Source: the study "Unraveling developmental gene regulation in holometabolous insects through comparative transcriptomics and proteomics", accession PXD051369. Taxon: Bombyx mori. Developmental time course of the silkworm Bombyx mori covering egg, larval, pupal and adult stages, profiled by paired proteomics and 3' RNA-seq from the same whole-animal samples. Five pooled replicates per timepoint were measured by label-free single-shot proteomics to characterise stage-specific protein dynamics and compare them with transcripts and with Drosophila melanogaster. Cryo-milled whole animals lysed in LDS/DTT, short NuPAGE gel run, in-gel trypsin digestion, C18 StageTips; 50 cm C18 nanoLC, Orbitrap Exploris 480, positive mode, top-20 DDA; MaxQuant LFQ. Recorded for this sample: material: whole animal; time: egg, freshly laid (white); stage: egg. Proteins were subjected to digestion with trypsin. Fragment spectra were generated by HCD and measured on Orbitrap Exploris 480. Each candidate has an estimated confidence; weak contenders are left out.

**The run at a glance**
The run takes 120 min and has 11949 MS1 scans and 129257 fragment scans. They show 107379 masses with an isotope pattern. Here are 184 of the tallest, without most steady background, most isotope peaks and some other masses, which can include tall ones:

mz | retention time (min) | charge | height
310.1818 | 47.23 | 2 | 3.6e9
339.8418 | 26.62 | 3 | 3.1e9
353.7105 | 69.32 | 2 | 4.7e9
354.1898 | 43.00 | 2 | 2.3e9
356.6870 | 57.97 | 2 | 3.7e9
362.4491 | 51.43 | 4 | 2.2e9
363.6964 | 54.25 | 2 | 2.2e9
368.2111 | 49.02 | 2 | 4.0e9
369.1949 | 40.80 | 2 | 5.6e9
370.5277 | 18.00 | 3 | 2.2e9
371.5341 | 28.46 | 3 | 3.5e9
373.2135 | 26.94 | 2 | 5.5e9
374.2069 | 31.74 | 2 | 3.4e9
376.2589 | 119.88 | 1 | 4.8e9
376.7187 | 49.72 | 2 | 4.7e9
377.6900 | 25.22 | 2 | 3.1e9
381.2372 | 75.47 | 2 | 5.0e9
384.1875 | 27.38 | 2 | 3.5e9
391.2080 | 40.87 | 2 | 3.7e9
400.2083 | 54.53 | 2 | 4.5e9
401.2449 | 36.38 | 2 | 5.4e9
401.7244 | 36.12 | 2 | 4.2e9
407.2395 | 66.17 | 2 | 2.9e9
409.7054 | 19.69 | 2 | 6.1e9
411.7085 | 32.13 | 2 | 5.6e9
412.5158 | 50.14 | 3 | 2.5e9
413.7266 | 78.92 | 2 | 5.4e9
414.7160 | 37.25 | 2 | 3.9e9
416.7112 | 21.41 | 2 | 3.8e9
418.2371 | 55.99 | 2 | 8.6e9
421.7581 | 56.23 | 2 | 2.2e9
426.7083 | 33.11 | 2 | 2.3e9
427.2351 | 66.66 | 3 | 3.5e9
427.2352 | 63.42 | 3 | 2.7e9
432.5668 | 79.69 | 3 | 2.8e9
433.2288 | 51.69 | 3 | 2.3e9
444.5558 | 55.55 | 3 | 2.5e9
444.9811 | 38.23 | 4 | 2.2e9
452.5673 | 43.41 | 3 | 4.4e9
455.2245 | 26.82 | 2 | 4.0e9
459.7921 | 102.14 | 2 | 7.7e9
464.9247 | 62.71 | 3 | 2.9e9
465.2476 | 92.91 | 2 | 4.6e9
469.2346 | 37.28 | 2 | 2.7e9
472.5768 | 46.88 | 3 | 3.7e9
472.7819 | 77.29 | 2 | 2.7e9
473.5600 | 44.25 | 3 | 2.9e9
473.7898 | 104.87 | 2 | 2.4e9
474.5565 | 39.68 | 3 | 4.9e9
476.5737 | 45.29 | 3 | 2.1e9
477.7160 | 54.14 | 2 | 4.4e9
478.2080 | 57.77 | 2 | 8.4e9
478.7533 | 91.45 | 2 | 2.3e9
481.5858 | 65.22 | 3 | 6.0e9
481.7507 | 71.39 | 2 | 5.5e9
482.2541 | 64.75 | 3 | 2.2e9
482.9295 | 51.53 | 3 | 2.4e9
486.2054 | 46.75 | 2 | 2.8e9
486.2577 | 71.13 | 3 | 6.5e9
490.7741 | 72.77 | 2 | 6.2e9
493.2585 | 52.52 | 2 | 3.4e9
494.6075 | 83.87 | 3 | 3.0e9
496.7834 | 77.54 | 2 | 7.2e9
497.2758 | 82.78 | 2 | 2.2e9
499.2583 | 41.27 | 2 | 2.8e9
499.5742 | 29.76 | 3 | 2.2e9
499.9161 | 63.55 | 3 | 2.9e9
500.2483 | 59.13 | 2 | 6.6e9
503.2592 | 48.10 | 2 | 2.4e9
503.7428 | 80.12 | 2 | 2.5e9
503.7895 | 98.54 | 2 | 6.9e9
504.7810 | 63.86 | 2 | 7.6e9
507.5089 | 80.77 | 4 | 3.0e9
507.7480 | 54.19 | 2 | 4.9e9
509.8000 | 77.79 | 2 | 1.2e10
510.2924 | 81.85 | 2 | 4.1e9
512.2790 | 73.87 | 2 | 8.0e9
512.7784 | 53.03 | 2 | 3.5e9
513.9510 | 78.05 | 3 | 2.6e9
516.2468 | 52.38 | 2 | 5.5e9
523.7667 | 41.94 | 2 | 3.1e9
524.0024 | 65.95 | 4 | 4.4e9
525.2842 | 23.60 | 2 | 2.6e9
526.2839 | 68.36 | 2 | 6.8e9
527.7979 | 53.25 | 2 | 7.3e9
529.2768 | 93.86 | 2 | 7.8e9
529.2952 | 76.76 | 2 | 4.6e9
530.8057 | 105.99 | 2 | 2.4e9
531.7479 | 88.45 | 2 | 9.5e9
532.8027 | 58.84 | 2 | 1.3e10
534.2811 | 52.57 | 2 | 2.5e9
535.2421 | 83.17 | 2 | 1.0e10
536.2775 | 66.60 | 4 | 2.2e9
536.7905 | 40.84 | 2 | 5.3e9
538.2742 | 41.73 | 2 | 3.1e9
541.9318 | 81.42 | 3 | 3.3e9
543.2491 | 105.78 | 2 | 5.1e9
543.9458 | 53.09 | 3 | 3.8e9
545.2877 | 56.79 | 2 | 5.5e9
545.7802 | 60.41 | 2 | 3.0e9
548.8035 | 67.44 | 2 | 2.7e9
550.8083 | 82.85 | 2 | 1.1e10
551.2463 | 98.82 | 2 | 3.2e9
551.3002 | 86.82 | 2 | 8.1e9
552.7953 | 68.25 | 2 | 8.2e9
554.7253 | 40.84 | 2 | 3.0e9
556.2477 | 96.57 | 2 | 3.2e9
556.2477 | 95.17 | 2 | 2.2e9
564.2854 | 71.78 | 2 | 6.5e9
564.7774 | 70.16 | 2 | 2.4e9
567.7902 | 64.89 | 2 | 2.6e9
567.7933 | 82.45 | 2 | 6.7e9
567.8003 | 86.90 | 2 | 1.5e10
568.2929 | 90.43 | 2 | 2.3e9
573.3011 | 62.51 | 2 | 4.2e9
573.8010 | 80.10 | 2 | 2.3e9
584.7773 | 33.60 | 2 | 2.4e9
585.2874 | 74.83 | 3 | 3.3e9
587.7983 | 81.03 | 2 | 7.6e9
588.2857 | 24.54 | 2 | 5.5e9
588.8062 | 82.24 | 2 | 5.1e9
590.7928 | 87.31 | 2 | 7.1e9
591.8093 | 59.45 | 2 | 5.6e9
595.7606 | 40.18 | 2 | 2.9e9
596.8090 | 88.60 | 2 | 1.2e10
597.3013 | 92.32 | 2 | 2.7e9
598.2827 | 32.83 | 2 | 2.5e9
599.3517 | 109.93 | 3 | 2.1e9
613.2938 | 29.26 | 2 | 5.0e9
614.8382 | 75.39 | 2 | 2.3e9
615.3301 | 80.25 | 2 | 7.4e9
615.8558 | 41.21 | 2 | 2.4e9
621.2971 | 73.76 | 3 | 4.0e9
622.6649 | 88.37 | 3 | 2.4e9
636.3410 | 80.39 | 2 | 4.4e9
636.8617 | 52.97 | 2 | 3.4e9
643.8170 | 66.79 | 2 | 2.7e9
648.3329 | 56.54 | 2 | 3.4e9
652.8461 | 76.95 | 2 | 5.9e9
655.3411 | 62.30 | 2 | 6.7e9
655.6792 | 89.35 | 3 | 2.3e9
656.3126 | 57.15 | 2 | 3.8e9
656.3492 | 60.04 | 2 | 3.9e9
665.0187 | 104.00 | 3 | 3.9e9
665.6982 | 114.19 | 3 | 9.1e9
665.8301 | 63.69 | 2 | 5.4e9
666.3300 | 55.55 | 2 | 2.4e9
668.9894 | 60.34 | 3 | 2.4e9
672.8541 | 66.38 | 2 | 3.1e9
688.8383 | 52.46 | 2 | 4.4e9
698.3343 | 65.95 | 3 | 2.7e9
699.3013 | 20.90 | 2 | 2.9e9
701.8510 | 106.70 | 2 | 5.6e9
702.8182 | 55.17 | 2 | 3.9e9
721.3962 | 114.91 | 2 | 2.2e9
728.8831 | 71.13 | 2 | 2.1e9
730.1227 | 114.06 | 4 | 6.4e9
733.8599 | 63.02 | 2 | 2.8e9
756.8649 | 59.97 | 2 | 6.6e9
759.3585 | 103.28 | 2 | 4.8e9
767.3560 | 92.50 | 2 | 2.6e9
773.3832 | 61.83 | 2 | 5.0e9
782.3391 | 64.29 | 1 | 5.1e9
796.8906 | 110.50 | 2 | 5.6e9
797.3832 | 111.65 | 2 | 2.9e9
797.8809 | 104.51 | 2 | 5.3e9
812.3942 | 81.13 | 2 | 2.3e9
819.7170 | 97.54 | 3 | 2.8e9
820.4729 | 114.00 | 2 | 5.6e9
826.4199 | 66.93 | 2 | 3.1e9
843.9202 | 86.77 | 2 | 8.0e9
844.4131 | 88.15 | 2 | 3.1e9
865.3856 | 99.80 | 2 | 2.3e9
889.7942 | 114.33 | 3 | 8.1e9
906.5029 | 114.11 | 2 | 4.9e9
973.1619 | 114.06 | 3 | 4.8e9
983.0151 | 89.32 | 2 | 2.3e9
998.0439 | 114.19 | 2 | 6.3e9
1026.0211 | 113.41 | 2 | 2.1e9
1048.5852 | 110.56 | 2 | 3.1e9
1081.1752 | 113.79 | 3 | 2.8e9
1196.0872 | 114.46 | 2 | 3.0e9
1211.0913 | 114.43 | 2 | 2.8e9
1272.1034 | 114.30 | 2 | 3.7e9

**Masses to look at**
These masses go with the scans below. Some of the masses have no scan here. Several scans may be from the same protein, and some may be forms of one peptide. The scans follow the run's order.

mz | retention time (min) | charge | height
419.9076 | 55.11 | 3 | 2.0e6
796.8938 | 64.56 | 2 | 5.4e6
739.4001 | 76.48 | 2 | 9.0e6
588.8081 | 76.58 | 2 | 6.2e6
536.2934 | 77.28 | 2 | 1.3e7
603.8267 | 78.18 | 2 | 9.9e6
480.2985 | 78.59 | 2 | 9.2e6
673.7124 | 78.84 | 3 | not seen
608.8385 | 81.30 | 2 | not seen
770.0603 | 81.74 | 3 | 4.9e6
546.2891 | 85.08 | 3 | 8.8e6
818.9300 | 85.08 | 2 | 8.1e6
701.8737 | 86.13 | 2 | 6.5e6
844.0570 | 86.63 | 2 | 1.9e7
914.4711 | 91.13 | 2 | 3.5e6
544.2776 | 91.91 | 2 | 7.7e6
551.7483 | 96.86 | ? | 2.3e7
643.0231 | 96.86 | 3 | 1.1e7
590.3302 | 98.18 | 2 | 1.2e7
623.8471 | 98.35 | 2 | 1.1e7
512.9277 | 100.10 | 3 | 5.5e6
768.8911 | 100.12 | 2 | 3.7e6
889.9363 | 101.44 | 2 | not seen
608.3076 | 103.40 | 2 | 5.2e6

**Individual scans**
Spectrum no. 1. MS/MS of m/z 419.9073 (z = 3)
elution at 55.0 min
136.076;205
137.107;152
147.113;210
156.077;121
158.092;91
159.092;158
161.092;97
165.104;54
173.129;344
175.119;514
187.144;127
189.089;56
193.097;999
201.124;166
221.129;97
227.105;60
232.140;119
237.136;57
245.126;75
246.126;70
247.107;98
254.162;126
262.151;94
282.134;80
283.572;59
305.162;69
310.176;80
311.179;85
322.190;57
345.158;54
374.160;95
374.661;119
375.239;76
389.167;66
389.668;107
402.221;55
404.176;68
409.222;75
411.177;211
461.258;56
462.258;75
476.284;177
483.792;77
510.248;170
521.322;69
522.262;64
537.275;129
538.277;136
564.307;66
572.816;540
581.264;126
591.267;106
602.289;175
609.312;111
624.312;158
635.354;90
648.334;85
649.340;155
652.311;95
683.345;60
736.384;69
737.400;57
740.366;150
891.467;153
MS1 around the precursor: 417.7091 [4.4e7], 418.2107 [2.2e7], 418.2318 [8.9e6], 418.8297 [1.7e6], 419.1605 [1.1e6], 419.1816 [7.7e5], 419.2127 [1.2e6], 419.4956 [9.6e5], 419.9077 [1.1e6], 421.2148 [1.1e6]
Matches:
#1 IPRPGISQSFR, 99%
From: Uncharacterized protein (A0A8R2GA40)
Peak labels: 572.816 y10++, 175.119 y1, 624.312 y5, 891.467 y8, 537.275 y4, 158.092 y1-NH3, 409.222 y3, 305.162 y2-NH3, 521.322 b5, 564.307 y10-NH3++, 737.400 y6, 322.190 y2

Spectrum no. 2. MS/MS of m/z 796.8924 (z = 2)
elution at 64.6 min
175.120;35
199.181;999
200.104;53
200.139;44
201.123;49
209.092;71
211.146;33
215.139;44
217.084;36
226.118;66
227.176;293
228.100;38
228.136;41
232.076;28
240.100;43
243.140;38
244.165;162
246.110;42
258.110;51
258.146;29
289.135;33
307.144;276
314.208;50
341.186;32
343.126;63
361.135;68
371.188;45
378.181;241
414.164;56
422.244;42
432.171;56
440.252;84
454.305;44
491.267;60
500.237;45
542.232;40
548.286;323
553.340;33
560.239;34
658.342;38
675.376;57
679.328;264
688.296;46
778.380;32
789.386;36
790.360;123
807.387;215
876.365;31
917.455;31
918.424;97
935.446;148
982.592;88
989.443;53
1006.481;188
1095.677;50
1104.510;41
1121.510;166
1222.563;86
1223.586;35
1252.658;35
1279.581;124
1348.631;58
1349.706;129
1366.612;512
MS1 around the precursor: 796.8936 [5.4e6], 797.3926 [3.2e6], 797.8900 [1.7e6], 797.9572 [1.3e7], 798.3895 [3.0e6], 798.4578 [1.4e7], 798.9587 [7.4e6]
Matches:
#1 LISGTDAQQMGLAC[Carbamidomethyl]K, 99%
From: 3-hydroxypropionyl-coenzyme A dehydratase (101740084, A0A8R2AF55)
Peak labels: 199.181 a2, 1366.612 y13, 548.286 y5, 227.176 b2, 307.144 y2, 679.328 y6, 378.181 y3, 807.387 y7, 1006.481 y9, 1121.510 y10, 935.446 y8, 1279.581 y12, 790.360 y7-NH3, 918.424 y8-NH3, 1222.563 y11, 361.135 int SGTD, 491.267 y4, 200.104 int AQ, 314.208 b3, 201.123 int IS, 246.110 int SGT, 658.342 b7, 228.100 int SGT-H2O, 217.084 int TD, 289.135 y2-H2O, 258.146 int ISG, 232.076 int AC[Carbamidomethyl]

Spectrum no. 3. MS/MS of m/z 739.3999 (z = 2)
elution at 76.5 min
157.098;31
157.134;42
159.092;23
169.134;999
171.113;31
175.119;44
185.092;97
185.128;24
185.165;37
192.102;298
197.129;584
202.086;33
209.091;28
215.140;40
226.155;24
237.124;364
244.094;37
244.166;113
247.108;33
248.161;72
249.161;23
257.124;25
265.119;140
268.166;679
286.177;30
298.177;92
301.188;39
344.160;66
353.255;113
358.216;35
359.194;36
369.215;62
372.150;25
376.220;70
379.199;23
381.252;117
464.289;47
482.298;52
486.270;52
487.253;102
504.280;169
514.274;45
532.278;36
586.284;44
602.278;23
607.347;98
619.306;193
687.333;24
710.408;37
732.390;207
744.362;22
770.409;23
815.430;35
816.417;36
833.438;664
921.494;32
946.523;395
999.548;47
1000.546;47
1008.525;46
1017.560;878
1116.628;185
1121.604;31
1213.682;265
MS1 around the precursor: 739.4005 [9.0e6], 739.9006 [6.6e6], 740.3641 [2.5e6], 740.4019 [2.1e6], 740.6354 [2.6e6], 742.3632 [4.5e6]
Matches:
#1 YTPVAITLDQQTK, 99%
From: Protein cueball (A0A8R2QZ92)
Peak labels: 169.134 int PV-CO, 1017.560 y9, 268.166 int PVA, 833.438 y7, 197.129 int PV, 946.523 y8, 237.124 a2, 1213.682 y11, 732.390 y6, 619.306 y5, 1116.628 y10, 504.280 y4, 265.119 b2, 381.252 int PVAI, 487.253 y4-NH3, 607.347 y11++, 298.177 int TPV, 248.161 y2, 376.220 y3, 344.160 b3-H2O, 369.215 int TPVA, 482.298 int PVAIT, 486.270 y4-H2O, 1000.546 y9-H2O M+1, 999.548 y9-H2O, 157.134 int AI-CO, 215.140 int IT, 244.094 int DQ, 532.278 b5, 359.194 y3-NH3, 816.417 y7-NH3, 815.430 y7-H2O, 247.108 b2-H2O, 171.113 int VA, 286.177 int AIT, 372.150 int DQQ, 257.124 int QQ, 185.128 int AI, 602.278 y5-NH3

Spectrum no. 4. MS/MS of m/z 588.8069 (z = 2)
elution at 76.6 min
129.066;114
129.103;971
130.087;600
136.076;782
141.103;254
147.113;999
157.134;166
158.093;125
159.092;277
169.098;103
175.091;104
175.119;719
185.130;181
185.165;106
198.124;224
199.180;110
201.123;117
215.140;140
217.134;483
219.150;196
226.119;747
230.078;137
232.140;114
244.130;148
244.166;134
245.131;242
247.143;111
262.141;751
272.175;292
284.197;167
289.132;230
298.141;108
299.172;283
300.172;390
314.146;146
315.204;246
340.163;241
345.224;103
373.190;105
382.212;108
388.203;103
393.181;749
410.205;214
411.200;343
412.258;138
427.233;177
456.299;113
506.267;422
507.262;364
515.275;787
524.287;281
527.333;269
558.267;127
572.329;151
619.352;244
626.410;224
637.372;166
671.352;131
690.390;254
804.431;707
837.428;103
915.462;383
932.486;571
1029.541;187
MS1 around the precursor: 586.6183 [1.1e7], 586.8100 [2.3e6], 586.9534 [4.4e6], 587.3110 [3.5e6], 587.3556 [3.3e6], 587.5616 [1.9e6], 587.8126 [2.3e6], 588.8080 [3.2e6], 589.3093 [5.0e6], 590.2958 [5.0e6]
Matches:
#1 FPQNALIMDK, 99%
From: 3-hydroxypropionyl-coenzyme A dehydratase (101740084, A0A8R2AF55)
Peak labels: 147.113 y1, 129.103 y1-H2O, 515.275 y9++, 262.141 y2, 393.181 y3, 226.119 int PQ, 804.431 y7, 130.087 y1-NH3, 932.486 y8, 217.134 a2, 506.267 y4, 411.200 int PQNA, 299.172 int NAL, 524.287 int PQNAL, 690.390 y6, 619.352 y5, 245.131 b2, 340.163 int PQN, 198.124 int PQ-CO, 1029.541 y9, 185.130 int AL, 427.233 int QNAL, 157.134 int AL-CO, 637.372 int PQNALI, 244.130 y2-H2O, 314.146 int QNA, 412.258 int NALI, 671.352 b6, 558.267 b5, 373.190 b3

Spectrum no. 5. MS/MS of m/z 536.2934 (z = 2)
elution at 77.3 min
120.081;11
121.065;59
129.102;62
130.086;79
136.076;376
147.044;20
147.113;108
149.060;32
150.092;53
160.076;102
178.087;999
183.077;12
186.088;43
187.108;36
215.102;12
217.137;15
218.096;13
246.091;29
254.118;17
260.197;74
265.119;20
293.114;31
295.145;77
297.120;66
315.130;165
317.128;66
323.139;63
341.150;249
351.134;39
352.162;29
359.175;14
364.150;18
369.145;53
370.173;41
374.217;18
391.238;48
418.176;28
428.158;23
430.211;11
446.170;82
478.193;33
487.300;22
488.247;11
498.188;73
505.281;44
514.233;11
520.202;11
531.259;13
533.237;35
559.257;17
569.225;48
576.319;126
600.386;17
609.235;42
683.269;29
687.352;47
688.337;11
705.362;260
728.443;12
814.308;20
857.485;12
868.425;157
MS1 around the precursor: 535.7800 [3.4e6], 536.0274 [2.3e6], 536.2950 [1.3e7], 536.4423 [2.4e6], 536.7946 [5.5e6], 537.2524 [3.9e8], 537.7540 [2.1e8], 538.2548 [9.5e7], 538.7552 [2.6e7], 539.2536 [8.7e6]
Matches:
#1 DVEQLIAAGR, 85%
From: Large ribosomal subunit protein P2 (RpP2, Q5UAT9)
Peak labels: 187.108 a2, 487.300 y5, 374.217 y4, 600.386 y6, 857.485 y8, 728.443 y7, 215.102 b2

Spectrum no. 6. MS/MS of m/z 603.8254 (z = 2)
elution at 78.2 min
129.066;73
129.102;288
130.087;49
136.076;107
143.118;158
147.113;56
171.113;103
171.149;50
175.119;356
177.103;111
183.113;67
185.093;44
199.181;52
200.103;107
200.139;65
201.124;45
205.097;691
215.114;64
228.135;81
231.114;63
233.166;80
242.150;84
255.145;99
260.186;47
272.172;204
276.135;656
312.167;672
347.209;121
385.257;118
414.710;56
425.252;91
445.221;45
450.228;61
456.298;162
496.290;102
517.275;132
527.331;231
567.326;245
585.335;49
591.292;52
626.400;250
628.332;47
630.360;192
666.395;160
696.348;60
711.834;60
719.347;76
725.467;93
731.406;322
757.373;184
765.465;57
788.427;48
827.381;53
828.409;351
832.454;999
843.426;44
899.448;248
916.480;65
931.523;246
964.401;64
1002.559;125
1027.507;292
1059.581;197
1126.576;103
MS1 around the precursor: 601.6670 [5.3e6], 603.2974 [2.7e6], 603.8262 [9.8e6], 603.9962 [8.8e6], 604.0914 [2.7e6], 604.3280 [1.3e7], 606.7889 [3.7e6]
Matches:
#1 FGAVTTLNIDR, 99%
From: 3-hydroxypropionyl-coenzyme A dehydratase (101740084, A0A8R2AF55)
Peak labels: 832.454 y7, 205.097 b2, 276.135 b3, 175.119 y1, 731.406 y6, 931.523 y8, 1059.581 y10, 630.360 y5, 517.275 y4, 1002.559 y9, 177.103 a2, 228.135 int GAV

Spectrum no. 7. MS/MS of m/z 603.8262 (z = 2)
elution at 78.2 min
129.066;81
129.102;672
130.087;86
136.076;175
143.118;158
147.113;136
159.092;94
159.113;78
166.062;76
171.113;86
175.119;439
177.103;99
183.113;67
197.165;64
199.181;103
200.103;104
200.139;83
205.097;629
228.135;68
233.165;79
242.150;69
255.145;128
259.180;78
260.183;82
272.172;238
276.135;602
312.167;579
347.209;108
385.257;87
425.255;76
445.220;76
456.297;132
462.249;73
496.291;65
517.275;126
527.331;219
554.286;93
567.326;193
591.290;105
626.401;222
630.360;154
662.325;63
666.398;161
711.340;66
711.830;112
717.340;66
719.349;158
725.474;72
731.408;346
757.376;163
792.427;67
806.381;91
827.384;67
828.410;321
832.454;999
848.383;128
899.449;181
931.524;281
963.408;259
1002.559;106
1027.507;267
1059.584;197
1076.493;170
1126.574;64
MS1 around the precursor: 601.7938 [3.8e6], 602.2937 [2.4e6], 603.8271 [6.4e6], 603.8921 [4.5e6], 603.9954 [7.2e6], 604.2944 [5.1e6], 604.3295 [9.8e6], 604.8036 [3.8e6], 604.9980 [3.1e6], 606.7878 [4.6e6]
The same precursor as scan 6 and at about the same time. Recurring here: scan 6's y1, y4, y5, y6, y7, y8, y9 and y10.
Matches:
#1 FGAVTTLNIDR, 99%
From: 3-hydroxypropionyl-coenzyme A dehydratase (101740084, A0A8R2AF55)
Peak labels: 832.454 y7, 205.097 b2, 276.135 b3, 175.119 y1, 731.408 y6, 931.524 y8, 1059.584 y10, 630.360 y5, 517.275 y4, 1002.559 y9, 177.103 a2, 228.135 int GAV

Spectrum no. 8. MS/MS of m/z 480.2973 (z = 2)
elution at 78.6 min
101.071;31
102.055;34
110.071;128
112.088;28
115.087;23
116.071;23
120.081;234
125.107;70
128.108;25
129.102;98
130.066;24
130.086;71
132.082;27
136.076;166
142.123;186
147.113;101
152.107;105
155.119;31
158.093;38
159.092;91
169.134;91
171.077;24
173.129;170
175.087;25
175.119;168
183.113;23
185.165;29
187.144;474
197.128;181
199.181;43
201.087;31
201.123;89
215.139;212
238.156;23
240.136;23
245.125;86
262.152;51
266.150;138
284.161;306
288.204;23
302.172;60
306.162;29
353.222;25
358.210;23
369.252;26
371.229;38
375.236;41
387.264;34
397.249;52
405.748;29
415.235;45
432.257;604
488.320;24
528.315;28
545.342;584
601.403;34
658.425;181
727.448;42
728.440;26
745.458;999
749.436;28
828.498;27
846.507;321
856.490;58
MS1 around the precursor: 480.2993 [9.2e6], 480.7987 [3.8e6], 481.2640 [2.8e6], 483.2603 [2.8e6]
Matches:
#1 LTSLIGLSR, 99%
From: 3-hydroxypropionyl-coenzyme A dehydratase (101740084, A0A8R2AF55)
Peak labels: 745.458 y7, 432.257 y4, 545.342 y5, 187.144 a2, 846.507 y8, 284.161 b3-H2O, 215.139 b2, 658.425 y6, 197.128 b2-H2O, 173.129 int SL-CO, 175.119 y1, 201.123 int SL, 245.125 y2-NH3, 302.172 b3, 397.249 b4-H2O, 262.152 y2, 415.235 y4-NH3, 727.448 y7-H2O, 375.236 y3, 158.093 y1-NH3, 371.229 int SLIG, 112.088 R-NH3 immonium, 528.315 y5-NH3, 828.498 y8-H2O, 183.113 int SL-H2O, 358.210 y3-NH3

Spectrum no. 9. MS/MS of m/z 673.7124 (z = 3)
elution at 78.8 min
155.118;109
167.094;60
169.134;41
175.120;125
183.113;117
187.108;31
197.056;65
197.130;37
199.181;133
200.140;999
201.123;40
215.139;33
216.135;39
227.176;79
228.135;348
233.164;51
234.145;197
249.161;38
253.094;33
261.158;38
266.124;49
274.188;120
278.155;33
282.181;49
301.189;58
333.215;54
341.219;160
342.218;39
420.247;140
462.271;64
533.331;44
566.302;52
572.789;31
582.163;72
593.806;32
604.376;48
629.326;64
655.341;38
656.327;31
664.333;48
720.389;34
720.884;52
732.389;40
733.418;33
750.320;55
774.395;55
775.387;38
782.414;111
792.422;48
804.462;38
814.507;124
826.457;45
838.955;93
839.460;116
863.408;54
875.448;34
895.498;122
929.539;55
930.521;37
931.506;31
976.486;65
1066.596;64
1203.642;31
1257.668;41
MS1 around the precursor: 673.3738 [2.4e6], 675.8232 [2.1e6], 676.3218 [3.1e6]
Matches:
#1 NILLTASTHHDPIAISVSK via the M+2 peak, 99%
From: Protein cueball (A0A8R2QZ92)
Peak labels: 200.140 a2, 228.135 b2, 234.145 y2, 341.219 b3, 420.247 y4, 199.181 int IL-CO, 814.507 y8, 895.498 y17++, 183.113 int IS-H2O, 839.460 y16++ M+1, 782.414 y15++, 838.955 y16++, 227.176 int IL, 1066.596 y10, 929.539 y9, 333.215 y3, 282.181 int PIA, 533.331 y5, 201.123 int IS, 216.135 y2-H2O, 197.130 int LT-H2O, 215.139 int LT, 253.094 int HD, 187.108 int SV, 1203.642 y11

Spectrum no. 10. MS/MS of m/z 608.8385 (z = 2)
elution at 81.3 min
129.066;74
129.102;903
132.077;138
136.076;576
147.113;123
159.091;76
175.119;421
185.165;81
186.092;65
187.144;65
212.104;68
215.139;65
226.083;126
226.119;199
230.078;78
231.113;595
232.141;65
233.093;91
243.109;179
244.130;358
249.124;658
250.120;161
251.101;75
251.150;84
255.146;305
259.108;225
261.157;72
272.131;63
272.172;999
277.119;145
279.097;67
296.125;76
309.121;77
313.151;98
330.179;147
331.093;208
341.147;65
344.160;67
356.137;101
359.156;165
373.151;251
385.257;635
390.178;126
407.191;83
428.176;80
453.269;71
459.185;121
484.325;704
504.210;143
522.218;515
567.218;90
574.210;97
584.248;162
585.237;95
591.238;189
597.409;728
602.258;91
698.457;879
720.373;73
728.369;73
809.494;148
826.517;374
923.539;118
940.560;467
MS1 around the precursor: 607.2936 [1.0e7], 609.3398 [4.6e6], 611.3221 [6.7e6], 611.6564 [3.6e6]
Matches:
#1 EFNQTLVIPR, 99%
From: Coatomer subunit gamma (A0A8R2ATF8)
Peak labels: 272.172 y2, 698.457 y6, 597.409 y5, 484.325 y4, 249.124 a2, 385.257 y3, 940.560 y8, 175.119 y1, 826.517 y7, 255.146 y2-NH3, 373.151 b3-H2O, 259.108 b2-H2O, 243.109 int NQ, 809.494 y7-NH3, 277.119 b2, 390.178 int FNQ, 923.539 y8-NH3, 602.258 b5-H2O, 344.160 int NQT, 215.139 int TL, 187.144 int TL-CO

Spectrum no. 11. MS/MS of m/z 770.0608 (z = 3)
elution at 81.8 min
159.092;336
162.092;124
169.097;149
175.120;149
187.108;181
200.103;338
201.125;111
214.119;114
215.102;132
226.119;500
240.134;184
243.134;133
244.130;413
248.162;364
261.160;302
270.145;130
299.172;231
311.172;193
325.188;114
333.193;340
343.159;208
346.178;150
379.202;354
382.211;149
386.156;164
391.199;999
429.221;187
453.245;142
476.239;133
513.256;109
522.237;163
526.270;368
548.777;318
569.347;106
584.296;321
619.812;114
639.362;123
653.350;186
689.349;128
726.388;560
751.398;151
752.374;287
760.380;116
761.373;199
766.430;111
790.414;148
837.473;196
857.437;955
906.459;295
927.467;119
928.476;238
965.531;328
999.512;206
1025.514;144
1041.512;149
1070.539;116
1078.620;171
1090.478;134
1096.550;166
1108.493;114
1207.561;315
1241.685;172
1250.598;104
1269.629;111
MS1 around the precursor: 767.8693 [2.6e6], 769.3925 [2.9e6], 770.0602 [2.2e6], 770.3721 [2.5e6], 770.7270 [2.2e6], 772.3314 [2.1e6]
Matches:
#1 LSSMPVGGGAPAAAAAAAPAAAAAEEK, 90%
From: Large ribosomal subunit protein P2 (RpP2, Q5UAT9)
Peak labels: 857.437 y9, 726.388 y17++, 226.119 int GAP, 928.476 y10, 999.512 y11, 311.172 int PVGG, 429.221 y9++, 240.134 int APA, 1096.550 b13, 382.211 int PAAAA, 790.414 y19++, 1025.514 b12, 453.245 int PAAAAA, 476.239 y4, 270.145 b3-H2O, 689.349 y7, 760.380 y8, 1070.539 y12, 214.119 int VGG, 201.125 b2

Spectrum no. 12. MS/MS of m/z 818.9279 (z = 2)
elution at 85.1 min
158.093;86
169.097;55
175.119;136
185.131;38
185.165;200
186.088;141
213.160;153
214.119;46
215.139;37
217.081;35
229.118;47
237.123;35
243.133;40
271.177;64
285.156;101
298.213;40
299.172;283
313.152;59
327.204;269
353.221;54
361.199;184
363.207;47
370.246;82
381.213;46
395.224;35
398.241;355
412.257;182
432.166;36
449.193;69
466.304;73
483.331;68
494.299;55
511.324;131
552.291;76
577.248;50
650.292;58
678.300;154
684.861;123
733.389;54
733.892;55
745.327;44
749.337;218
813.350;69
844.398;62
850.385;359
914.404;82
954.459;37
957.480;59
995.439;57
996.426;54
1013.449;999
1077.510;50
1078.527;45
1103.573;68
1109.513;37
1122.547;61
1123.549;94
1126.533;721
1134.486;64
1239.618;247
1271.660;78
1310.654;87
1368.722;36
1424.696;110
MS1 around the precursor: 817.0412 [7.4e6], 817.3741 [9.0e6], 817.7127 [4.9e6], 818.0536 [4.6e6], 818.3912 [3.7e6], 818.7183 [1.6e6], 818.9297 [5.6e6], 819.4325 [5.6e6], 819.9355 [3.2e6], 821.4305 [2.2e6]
Matches:
#1 LVNALIYTATQNC[Carbamidomethyl]R, 99%
From: Uncharacterized protein (A0A8R2M206)
Peak labels: 1013.449 y8, 1126.533 y9, 850.385 y7, 398.241 b4, 299.172 int NAL, 327.204 b3, 1239.618 y10, 749.337 y6, 185.165 a2, 412.257 int NALI, 678.300 y5, 213.160 b2, 186.088 int NA, 175.119 y1, 511.324 b5, 1424.696 y12, 285.156 int VNA, 1310.654 y11, 158.093 y1-NH3, 370.246 a4, 449.193 y3, 483.331 a5, 995.439 y8-H2O, 494.299 b5-NH3, 996.426 y8-NH3, 577.248 y4, 214.119 int VN, 381.213 b4-NH3, 298.213 int ALI, 1109.513 y9-NH3, 432.166 y3-NH3

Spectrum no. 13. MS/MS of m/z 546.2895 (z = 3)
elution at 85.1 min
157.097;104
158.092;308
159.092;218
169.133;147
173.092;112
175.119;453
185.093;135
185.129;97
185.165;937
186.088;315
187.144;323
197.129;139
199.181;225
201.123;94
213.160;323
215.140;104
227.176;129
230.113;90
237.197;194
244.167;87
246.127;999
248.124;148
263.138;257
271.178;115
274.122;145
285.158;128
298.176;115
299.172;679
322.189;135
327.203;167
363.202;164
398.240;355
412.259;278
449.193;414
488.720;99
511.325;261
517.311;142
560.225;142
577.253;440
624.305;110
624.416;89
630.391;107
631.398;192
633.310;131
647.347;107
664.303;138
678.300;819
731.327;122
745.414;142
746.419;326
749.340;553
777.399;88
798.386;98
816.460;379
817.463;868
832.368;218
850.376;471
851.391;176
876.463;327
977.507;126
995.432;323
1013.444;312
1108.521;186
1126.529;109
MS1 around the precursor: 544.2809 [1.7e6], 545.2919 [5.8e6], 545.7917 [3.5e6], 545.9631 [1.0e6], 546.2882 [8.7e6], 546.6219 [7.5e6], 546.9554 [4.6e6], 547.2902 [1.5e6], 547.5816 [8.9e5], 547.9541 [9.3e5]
Same neutral mass as scan 12, at another charge and at about the same time. The peaks in common include scan 12's b5, y1, y3, y4, y5, y6, y8 and y9.
Matches:
#1 LVNALIYTATQNC[Carbamidomethyl]R, 99%
From: Uncharacterized protein (A0A8R2M206)
Peak labels: 185.165 a2, 678.300 y5, 299.172 int NAL, 749.340 y6, 175.119 y1, 577.253 y4, 449.193 y3, 398.240 b4, 213.160 b2, 995.432 y8-H2O, 186.088 int NA, 1013.444 y8, 158.092 y1-NH3, 412.259 int NALI, 511.325 b5, 199.181 int LI-CO, 832.368 y7-H2O, 1108.521 y9-H2O, 327.203 b3, 560.225 y4-NH3, 227.176 int LI, 285.158 int VNA, 731.327 y6-H2O, 173.092 int TA, 1126.529 y9, 185.129 int AL, 230.113 int TQ

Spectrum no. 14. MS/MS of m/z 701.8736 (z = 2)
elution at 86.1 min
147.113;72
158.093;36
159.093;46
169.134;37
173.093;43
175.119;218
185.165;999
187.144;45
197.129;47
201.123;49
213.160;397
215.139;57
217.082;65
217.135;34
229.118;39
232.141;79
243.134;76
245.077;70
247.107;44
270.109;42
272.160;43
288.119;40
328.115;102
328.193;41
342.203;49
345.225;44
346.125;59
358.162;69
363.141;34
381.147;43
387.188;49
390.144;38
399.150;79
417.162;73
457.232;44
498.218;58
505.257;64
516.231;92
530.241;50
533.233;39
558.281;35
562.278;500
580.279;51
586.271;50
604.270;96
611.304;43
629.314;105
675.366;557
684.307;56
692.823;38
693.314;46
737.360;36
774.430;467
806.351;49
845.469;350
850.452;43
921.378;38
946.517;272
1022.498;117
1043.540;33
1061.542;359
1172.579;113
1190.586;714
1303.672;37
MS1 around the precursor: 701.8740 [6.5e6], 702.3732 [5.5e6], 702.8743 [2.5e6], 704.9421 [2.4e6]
Matches:
#1 VIEDTAVLGC[Carbamidomethyl]LGR, 99%
From: 3-hydroxypropionyl-coenzyme A dehydratase (101740084, A0A8R2AF55)
Peak labels: 185.165 a2, 1190.586 y11, 675.366 y6, 562.278 y5, 774.430 y7, 213.160 b2, 1061.542 y10, 845.469 y8, 946.517 y9, 175.119 y1, 1172.579 y11-H2O, 629.314 b6, 328.115 int EDT-H2O, 232.141 y2, 243.134 int IE, 417.162 int EDTA, 245.077 int ED, 358.162 int IED, 217.082 int DT, 505.257 y4, 346.125 int EDT, 215.139 int IE-CO, 342.203 b3, 387.188 int DTAV, 345.225 y3, 457.232 b4, 173.093 int TA, 272.160 int TAV, 611.304 b6-H2O, 270.109 int DTA-H2O, 288.119 int DTA, 1303.672 y12, 158.093 y1-NH3, 558.281 b5, 1043.540 y10-H2O

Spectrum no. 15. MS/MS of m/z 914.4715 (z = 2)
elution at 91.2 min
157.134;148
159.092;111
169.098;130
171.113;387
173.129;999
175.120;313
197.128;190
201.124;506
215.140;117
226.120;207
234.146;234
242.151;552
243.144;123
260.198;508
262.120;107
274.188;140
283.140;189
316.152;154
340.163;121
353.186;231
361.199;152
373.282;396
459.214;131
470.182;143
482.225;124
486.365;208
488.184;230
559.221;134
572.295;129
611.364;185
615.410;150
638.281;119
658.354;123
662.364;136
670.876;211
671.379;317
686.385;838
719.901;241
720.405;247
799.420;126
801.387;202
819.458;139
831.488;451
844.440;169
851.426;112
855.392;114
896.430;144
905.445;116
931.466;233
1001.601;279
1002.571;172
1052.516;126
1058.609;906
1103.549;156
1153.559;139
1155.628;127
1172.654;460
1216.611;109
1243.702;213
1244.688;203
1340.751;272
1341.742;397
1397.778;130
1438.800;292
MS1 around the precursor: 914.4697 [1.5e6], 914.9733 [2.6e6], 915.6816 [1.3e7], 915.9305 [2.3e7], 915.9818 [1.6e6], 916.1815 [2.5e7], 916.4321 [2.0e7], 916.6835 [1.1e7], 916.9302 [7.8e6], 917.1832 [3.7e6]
Matches:
#1 SLDDGPANGGLSEEIIIK, 99%
From: Uncharacterized protein (A0A8R2M206)
Peak labels: 173.129 a2, 1058.609 y10, 260.198 y2, 201.124 b2, 1172.654 y11, 831.488 y7, 373.282 y3, 171.113 int GL, 671.379 y13++ M+1, 1001.601 y9, 1340.751 y13, 1243.702 y12, 670.876 y13++, 486.365 y4, 226.120 int GPA, 283.140 int PAN, 316.152 b3, 615.410 y5, 470.182 b5-H2O, 662.364 y13-NH3++, 1397.778 y14, 169.098 int PA, 1155.628 y11-NH3, 340.163 int GPAN, 638.281 b7-H2O

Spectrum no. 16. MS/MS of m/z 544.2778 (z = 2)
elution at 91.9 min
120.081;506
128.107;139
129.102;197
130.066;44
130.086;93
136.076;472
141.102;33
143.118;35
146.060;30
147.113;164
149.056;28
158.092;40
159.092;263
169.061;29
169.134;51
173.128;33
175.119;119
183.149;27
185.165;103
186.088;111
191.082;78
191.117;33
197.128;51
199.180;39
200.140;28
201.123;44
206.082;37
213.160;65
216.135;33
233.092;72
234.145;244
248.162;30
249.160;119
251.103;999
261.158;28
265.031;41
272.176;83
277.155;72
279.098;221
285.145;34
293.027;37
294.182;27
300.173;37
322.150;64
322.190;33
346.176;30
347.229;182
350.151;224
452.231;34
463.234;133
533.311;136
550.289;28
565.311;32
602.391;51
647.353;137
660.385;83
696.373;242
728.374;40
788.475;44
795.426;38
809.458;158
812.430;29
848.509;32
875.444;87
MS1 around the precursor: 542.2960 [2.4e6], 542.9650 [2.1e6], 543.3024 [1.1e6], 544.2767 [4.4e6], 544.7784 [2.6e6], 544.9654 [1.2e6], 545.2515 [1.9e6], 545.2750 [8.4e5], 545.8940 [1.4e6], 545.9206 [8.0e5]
Matches:
#1 DYIYWISK, 99%
From: Protein cueball (A0A8R2QZ92)
Peak labels: 251.103 a2, 136.076 Y immonium, 159.092 W immonium, 234.145 y2, 696.373 y5, 350.151 int YW, 279.098 b2, 129.102 y1-H2O, 347.229 y3, 147.113 y1, 809.458 y6, 533.311 y4, 463.234 int IYW, 249.160 int YI-CO, 130.086 y1-NH3, 272.176 int WI-CO, 277.155 int YI, 201.123 int IS, 300.173 int WI, 216.135 y2-H2O, 173.128 int IS-CO

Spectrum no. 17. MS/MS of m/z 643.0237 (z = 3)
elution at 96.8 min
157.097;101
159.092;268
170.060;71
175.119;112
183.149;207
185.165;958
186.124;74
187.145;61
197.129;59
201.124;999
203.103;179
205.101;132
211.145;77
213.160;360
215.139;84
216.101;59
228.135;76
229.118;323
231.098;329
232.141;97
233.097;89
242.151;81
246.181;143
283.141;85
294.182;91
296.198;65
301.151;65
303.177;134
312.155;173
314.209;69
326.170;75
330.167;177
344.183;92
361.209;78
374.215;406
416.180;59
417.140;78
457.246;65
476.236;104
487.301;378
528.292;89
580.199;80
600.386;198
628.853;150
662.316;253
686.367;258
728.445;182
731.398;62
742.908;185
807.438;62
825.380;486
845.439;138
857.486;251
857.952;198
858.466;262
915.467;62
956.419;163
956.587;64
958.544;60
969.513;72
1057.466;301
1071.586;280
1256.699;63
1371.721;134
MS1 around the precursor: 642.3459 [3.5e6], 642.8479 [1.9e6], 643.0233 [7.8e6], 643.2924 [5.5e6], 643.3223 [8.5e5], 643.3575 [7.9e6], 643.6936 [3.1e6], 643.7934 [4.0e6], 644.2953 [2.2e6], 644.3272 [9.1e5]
Relative to scan 5, the neutral mass is about 855.48 Da heavier. Recurring here: scan 5's y4, y5, y6, y7 and y8.
Matches:
#1 VITELN[Deamidated]GKDVEQLIAAGR, 99%
From: Large ribosomal subunit protein P2 (RpP2, Q5UAT9)
Peak labels: 201.124 int LN[Deamidated]-CO, 185.165 a2, 374.215 y4, 487.301 y5, 213.160 b2, 231.098 int TE, 229.118 int LN[Deamidated], 1071.586 y10, 686.367 y13++, 857.486 y8, 857.952 y16++, 600.386 y6, 742.908 y14++, 728.445 y7, 203.103 int TE-CO, 628.853 y12++, 1371.721 y13, 303.177 y3, 175.119 y1, 232.141 y2, 344.183 int ITE, 215.139 int IT, 242.151 int QL, 326.170 int ITE-H2O, 186.124 int GK, 314.209 b3, 301.151 int N[Deamidated]GK, 296.198 b3-H2O, 1256.699 y12, 807.438 y15++, 187.145 int IT-CO, 416.180 int N[Deamidated]GKD, 197.129 int IT-H2O

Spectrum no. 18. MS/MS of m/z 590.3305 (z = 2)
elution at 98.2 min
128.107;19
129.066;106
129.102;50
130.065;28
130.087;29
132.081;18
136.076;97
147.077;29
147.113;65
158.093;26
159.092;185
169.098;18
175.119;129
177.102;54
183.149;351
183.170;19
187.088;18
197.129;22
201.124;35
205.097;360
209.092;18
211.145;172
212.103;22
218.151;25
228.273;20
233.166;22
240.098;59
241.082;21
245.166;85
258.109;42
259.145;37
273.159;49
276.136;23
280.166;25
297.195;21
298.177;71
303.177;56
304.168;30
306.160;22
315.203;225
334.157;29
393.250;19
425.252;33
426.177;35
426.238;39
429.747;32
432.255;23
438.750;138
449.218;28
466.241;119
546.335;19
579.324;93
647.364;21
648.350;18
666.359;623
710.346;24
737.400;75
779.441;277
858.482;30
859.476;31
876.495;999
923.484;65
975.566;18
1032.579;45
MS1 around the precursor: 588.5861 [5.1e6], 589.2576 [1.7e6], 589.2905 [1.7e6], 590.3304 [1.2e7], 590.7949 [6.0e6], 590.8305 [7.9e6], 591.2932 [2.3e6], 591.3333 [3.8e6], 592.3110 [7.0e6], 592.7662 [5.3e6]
Matches:
#1 FGVPLSLYGAR, 99%
From: 3-hydroxypropionyl-coenzyme A dehydratase (101740084, A0A8R2AF55)
Peak labels: 876.495 y8, 666.359 y6, 205.097 b2, 183.149 int PL-CO, 779.441 y7, 211.145 int PL, 438.750 y8++, 175.119 y1, 466.241 y4, 129.066 int GA, 136.076 Y immonium, 579.324 y5, 298.177 int PLS, 303.177 y3, 177.102 a2, 1032.579 y10, 201.124 int LS, 429.747 y8-H2O++, 859.476 b8-H2O, 304.168 b3, 858.482 y8-H2O, 449.218 y4-NH3, 158.093 y1-NH3, 280.166 int PLS-H2O, 197.129 int VP, 648.350 y6-H2O, 187.088 b2-H2O, 975.566 y9

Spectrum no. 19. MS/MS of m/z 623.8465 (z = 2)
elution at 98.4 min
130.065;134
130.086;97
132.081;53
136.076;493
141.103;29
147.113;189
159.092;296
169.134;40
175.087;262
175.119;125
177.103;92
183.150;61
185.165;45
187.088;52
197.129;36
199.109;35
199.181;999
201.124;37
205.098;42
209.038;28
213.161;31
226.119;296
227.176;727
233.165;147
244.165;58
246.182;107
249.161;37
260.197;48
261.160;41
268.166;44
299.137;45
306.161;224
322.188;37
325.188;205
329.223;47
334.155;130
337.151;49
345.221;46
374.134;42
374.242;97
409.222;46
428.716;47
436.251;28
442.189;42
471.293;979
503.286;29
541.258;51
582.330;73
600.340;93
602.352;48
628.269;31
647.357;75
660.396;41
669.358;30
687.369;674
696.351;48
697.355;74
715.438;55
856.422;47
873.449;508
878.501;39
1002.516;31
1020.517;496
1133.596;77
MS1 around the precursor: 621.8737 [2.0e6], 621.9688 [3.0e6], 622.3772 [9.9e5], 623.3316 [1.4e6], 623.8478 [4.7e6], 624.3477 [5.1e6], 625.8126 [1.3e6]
Matches:
#1 ILFWSEPQVK, 99%
From: Protein cueball (A0A8R2QZ92)
Peak labels: 199.181 a2, 471.293 y4, 227.176 b2, 687.369 y6, 873.449 b7, 1020.517 y8, 159.092 W immonium, 226.119 int PQ, 306.161 int FW-CO, 325.188 int PQV, 147.113 y1, 233.165 int LF-CO, 334.155 int FW, 246.182 y2, 130.086 y1-NH3, 374.242 b3, 600.340 y5, 1133.596 y9, 647.357 b5, 582.330 y5-H2O, 856.422 y7-NH3, 428.716 y7-NH3++, 261.160 int LF, 669.358 y6-H2O
Further peaks fit a co-eluting peptide: GFYYLVQDLK [z=2] - 205.098 b2, 260.197 y2, 503.286 y4, 602.352 y5, 715.438 y6, 878.501 y7

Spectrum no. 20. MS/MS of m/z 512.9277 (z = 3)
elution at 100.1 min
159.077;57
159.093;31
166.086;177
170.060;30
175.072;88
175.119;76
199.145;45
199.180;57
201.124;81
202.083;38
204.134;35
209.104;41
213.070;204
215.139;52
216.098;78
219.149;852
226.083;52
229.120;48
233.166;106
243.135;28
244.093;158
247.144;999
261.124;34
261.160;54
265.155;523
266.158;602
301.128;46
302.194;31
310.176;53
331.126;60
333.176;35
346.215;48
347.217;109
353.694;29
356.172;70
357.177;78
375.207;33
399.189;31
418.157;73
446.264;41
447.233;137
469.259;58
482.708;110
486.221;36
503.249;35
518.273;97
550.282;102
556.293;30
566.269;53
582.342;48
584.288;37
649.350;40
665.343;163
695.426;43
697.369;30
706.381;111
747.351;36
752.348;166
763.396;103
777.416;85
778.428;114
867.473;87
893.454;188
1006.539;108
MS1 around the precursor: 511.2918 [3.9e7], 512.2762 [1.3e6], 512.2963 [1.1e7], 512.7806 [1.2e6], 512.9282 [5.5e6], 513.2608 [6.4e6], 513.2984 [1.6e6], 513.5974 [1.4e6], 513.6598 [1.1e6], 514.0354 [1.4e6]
Matches:
#1 SSNEIIDIFAHYK, 90%
From: Protein cueball (A0A8R2QZ92)
Peak labels: 893.454 y7, 665.343 y5, 447.233 y3, 778.428 y6, 1006.539 y8, 518.273 y4, 175.072 b2, 418.157 b4, 310.176 y2, 333.176 y5++

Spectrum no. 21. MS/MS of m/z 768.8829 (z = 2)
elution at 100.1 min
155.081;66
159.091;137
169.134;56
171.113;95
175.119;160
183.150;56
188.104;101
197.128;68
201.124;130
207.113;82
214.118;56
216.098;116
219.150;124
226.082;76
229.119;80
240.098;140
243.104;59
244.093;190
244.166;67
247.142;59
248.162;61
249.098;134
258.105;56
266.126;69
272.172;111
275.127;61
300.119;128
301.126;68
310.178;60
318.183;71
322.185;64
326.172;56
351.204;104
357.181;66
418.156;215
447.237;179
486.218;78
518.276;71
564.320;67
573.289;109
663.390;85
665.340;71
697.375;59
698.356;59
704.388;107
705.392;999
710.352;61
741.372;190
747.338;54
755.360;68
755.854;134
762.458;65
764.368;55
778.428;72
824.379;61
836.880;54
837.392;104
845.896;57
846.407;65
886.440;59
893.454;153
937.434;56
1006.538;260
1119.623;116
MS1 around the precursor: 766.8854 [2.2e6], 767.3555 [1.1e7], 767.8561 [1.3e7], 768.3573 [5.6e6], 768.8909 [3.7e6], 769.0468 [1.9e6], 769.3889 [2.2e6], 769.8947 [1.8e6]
Same neutral mass as scan 20, in a different charge state and at about the same time. Shared peaks include scan 20's b4, y2, y3, y4, y5, y6, y7 and y8.
Matches:
#1 SSNEIIDIFAHYK, 90%
From: Protein cueball (A0A8R2QZ92)
Peak labels: 1006.538 y8, 418.156 b4, 447.237 y3, 893.454 y7, 1119.623 y9, 778.428 y6, 518.276 y4, 665.340 y5, 310.178 y2

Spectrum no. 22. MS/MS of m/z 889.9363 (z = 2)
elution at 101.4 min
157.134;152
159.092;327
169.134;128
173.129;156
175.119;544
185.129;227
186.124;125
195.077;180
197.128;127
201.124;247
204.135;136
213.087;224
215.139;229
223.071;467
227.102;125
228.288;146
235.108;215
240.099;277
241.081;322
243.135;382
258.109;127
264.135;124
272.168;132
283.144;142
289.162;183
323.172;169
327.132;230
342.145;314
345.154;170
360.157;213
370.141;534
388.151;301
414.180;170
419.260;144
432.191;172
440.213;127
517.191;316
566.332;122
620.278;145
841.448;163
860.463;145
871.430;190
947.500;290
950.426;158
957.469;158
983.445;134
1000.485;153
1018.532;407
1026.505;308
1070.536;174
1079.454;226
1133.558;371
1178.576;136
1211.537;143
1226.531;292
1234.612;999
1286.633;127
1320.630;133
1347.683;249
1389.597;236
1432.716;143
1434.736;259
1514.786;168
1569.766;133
Matches:
#1 ALC[Carbamidomethyl]SITDASMLQAIER, 90%
From: Coatomer subunit gamma (A0A8R2ATF8)
Peak labels: 1234.612 y11, 175.119 y1, 1018.532 y9, 1133.558 y10, 947.500 y8, 1434.736 y13, 1347.683 y12, 185.129 b2, 432.191 b4, 345.154 b3, 414.180 b4-H2O, 157.134 a2, 860.463 y7

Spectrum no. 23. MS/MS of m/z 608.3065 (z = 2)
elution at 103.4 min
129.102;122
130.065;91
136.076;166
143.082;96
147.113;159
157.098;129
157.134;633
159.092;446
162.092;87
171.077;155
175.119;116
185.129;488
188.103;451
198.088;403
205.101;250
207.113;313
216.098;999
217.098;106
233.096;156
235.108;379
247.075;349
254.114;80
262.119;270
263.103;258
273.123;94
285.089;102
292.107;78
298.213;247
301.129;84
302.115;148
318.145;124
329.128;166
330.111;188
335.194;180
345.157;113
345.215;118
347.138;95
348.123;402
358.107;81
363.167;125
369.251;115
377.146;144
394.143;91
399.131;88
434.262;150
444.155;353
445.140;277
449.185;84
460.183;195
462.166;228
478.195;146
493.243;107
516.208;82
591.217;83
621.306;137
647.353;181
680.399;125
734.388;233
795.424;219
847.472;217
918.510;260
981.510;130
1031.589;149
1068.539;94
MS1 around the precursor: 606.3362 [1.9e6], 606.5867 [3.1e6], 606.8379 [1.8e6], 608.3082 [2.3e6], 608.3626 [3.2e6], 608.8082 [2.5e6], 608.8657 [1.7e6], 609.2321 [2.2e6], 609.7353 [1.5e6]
Matches:
#1 FSWDFVVSTK, 98%
From: Protein cueball (A0A8R2QZ92)
Peak labels: 159.092 W immonium, 235.108 b2, 207.113 a2, 795.424 y7, 335.194 y3, 147.113 y1, 434.262 y4, 981.510 y8, 680.399 y6, 129.102 y1-H2O, 217.098 b2-H2O, 1068.539 y9

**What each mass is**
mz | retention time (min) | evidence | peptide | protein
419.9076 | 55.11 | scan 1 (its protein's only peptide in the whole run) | IPRPGISQSFR | Uncharacterized protein (A0A8R2GA40) (rests on one peptide)
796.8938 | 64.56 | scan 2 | LISGTDAQQMGLAC[Carbamidomethyl]K | 3-hydroxypropionyl-coenzyme A dehydratase (A0A8R2AF55)
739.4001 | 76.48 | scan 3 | YTPVAITLDQQTK | Protein cueball (A0A8R2QZ92)
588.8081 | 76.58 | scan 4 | FPQNALIMDK | 3-hydroxypropionyl-coenzyme A dehydratase (A0A8R2AF55)
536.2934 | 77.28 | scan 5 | DVEQLIAAGR | RpP2
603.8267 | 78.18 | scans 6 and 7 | FGAVTTLNIDR | 3-hydroxypropionyl-coenzyme A dehydratase (A0A8R2AF55)
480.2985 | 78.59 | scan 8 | LTSLIGLSR | 3-hydroxypropionyl-coenzyme A dehydratase (A0A8R2AF55)
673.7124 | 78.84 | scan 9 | NILLTASTHHDPIAISVSK via the M+2 peak | Protein cueball (A0A8R2QZ92)
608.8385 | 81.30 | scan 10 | EFNQTLVIPR | Coatomer subunit gamma (A0A8R2ATF8)
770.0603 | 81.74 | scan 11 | LSSMPVGGGAPAAAAAAAPAAAAAEEK | RpP2
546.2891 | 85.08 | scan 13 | LVNALIYTATQNC[Carbamidomethyl]R | Uncharacterized protein (A0A8R2M206)
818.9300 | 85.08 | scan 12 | LVNALIYTATQNC[Carbamidomethyl]R | Uncharacterized protein (A0A8R2M206)
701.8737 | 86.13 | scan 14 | VIEDTAVLGC[Carbamidomethyl]LGR | 3-hydroxypropionyl-coenzyme A dehydratase (A0A8R2AF55)
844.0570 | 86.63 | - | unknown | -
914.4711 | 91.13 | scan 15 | SLDDGPANGGLSEEIIIK | Uncharacterized protein (A0A8R2M206)
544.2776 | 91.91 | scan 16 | DYIYWISK | Protein cueball (A0A8R2QZ92)
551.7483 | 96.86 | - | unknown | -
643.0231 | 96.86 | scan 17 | VITELN[Deamidated]GKDVEQLIAAGR | RpP2
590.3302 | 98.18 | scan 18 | FGVPLSLYGAR | 3-hydroxypropionyl-coenzyme A dehydratase (A0A8R2AF55)
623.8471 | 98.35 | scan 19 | ILFWSEPQVK | Protein cueball (A0A8R2QZ92)
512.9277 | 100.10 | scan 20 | SSNEIIDIFAHYK | Protein cueball (A0A8R2QZ92)
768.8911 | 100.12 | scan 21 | SSNEIIDIFAHYK | Protein cueball (A0A8R2QZ92)
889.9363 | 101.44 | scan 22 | ALC[Carbamidomethyl]SITDASMLQAIER | Coatomer subunit gamma (A0A8R2ATF8)
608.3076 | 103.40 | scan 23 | FSWDFVVSTK | Protein cueball (A0A8R2QZ92)

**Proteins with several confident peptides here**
- Scans 2, 4, 6, 7, 8, 14 and 18: 6 peptides of 3-hydroxypropionyl-coenzyme A dehydratase (101740084, A0A8R2AF55). These scans cover residues 52-62, 159-171, 173-183, 185-193, 203-217 and 238-247 of its 330 residues.
- Scans 3, 9, 16, 19, 20, 21 and 23: 6 peptides of Protein cueball (A0A8R2QZ92). These scans cover residues 20-29, 103-112, 182-194, 219-245 and 270-282 of its 594 residues.
- Scans 5, 11 and 17: 3 peptides of Large ribosomal subunit protein P2 (RpP2, Q5UAT9). These scans cover residues 42-59 and 62-88 of its 112 residues.
- Scans 10 and 22: 2 peptides of Coatomer subunit gamma (A0A8R2ATF8). These scans cover residues 33-42 and 127-142 of its 863 residues.
- Scans 12, 13 and 15: 2 peptides of Uncharacterized protein (A0A8R2M206). These scans cover residues 74-105 of its 448 residues.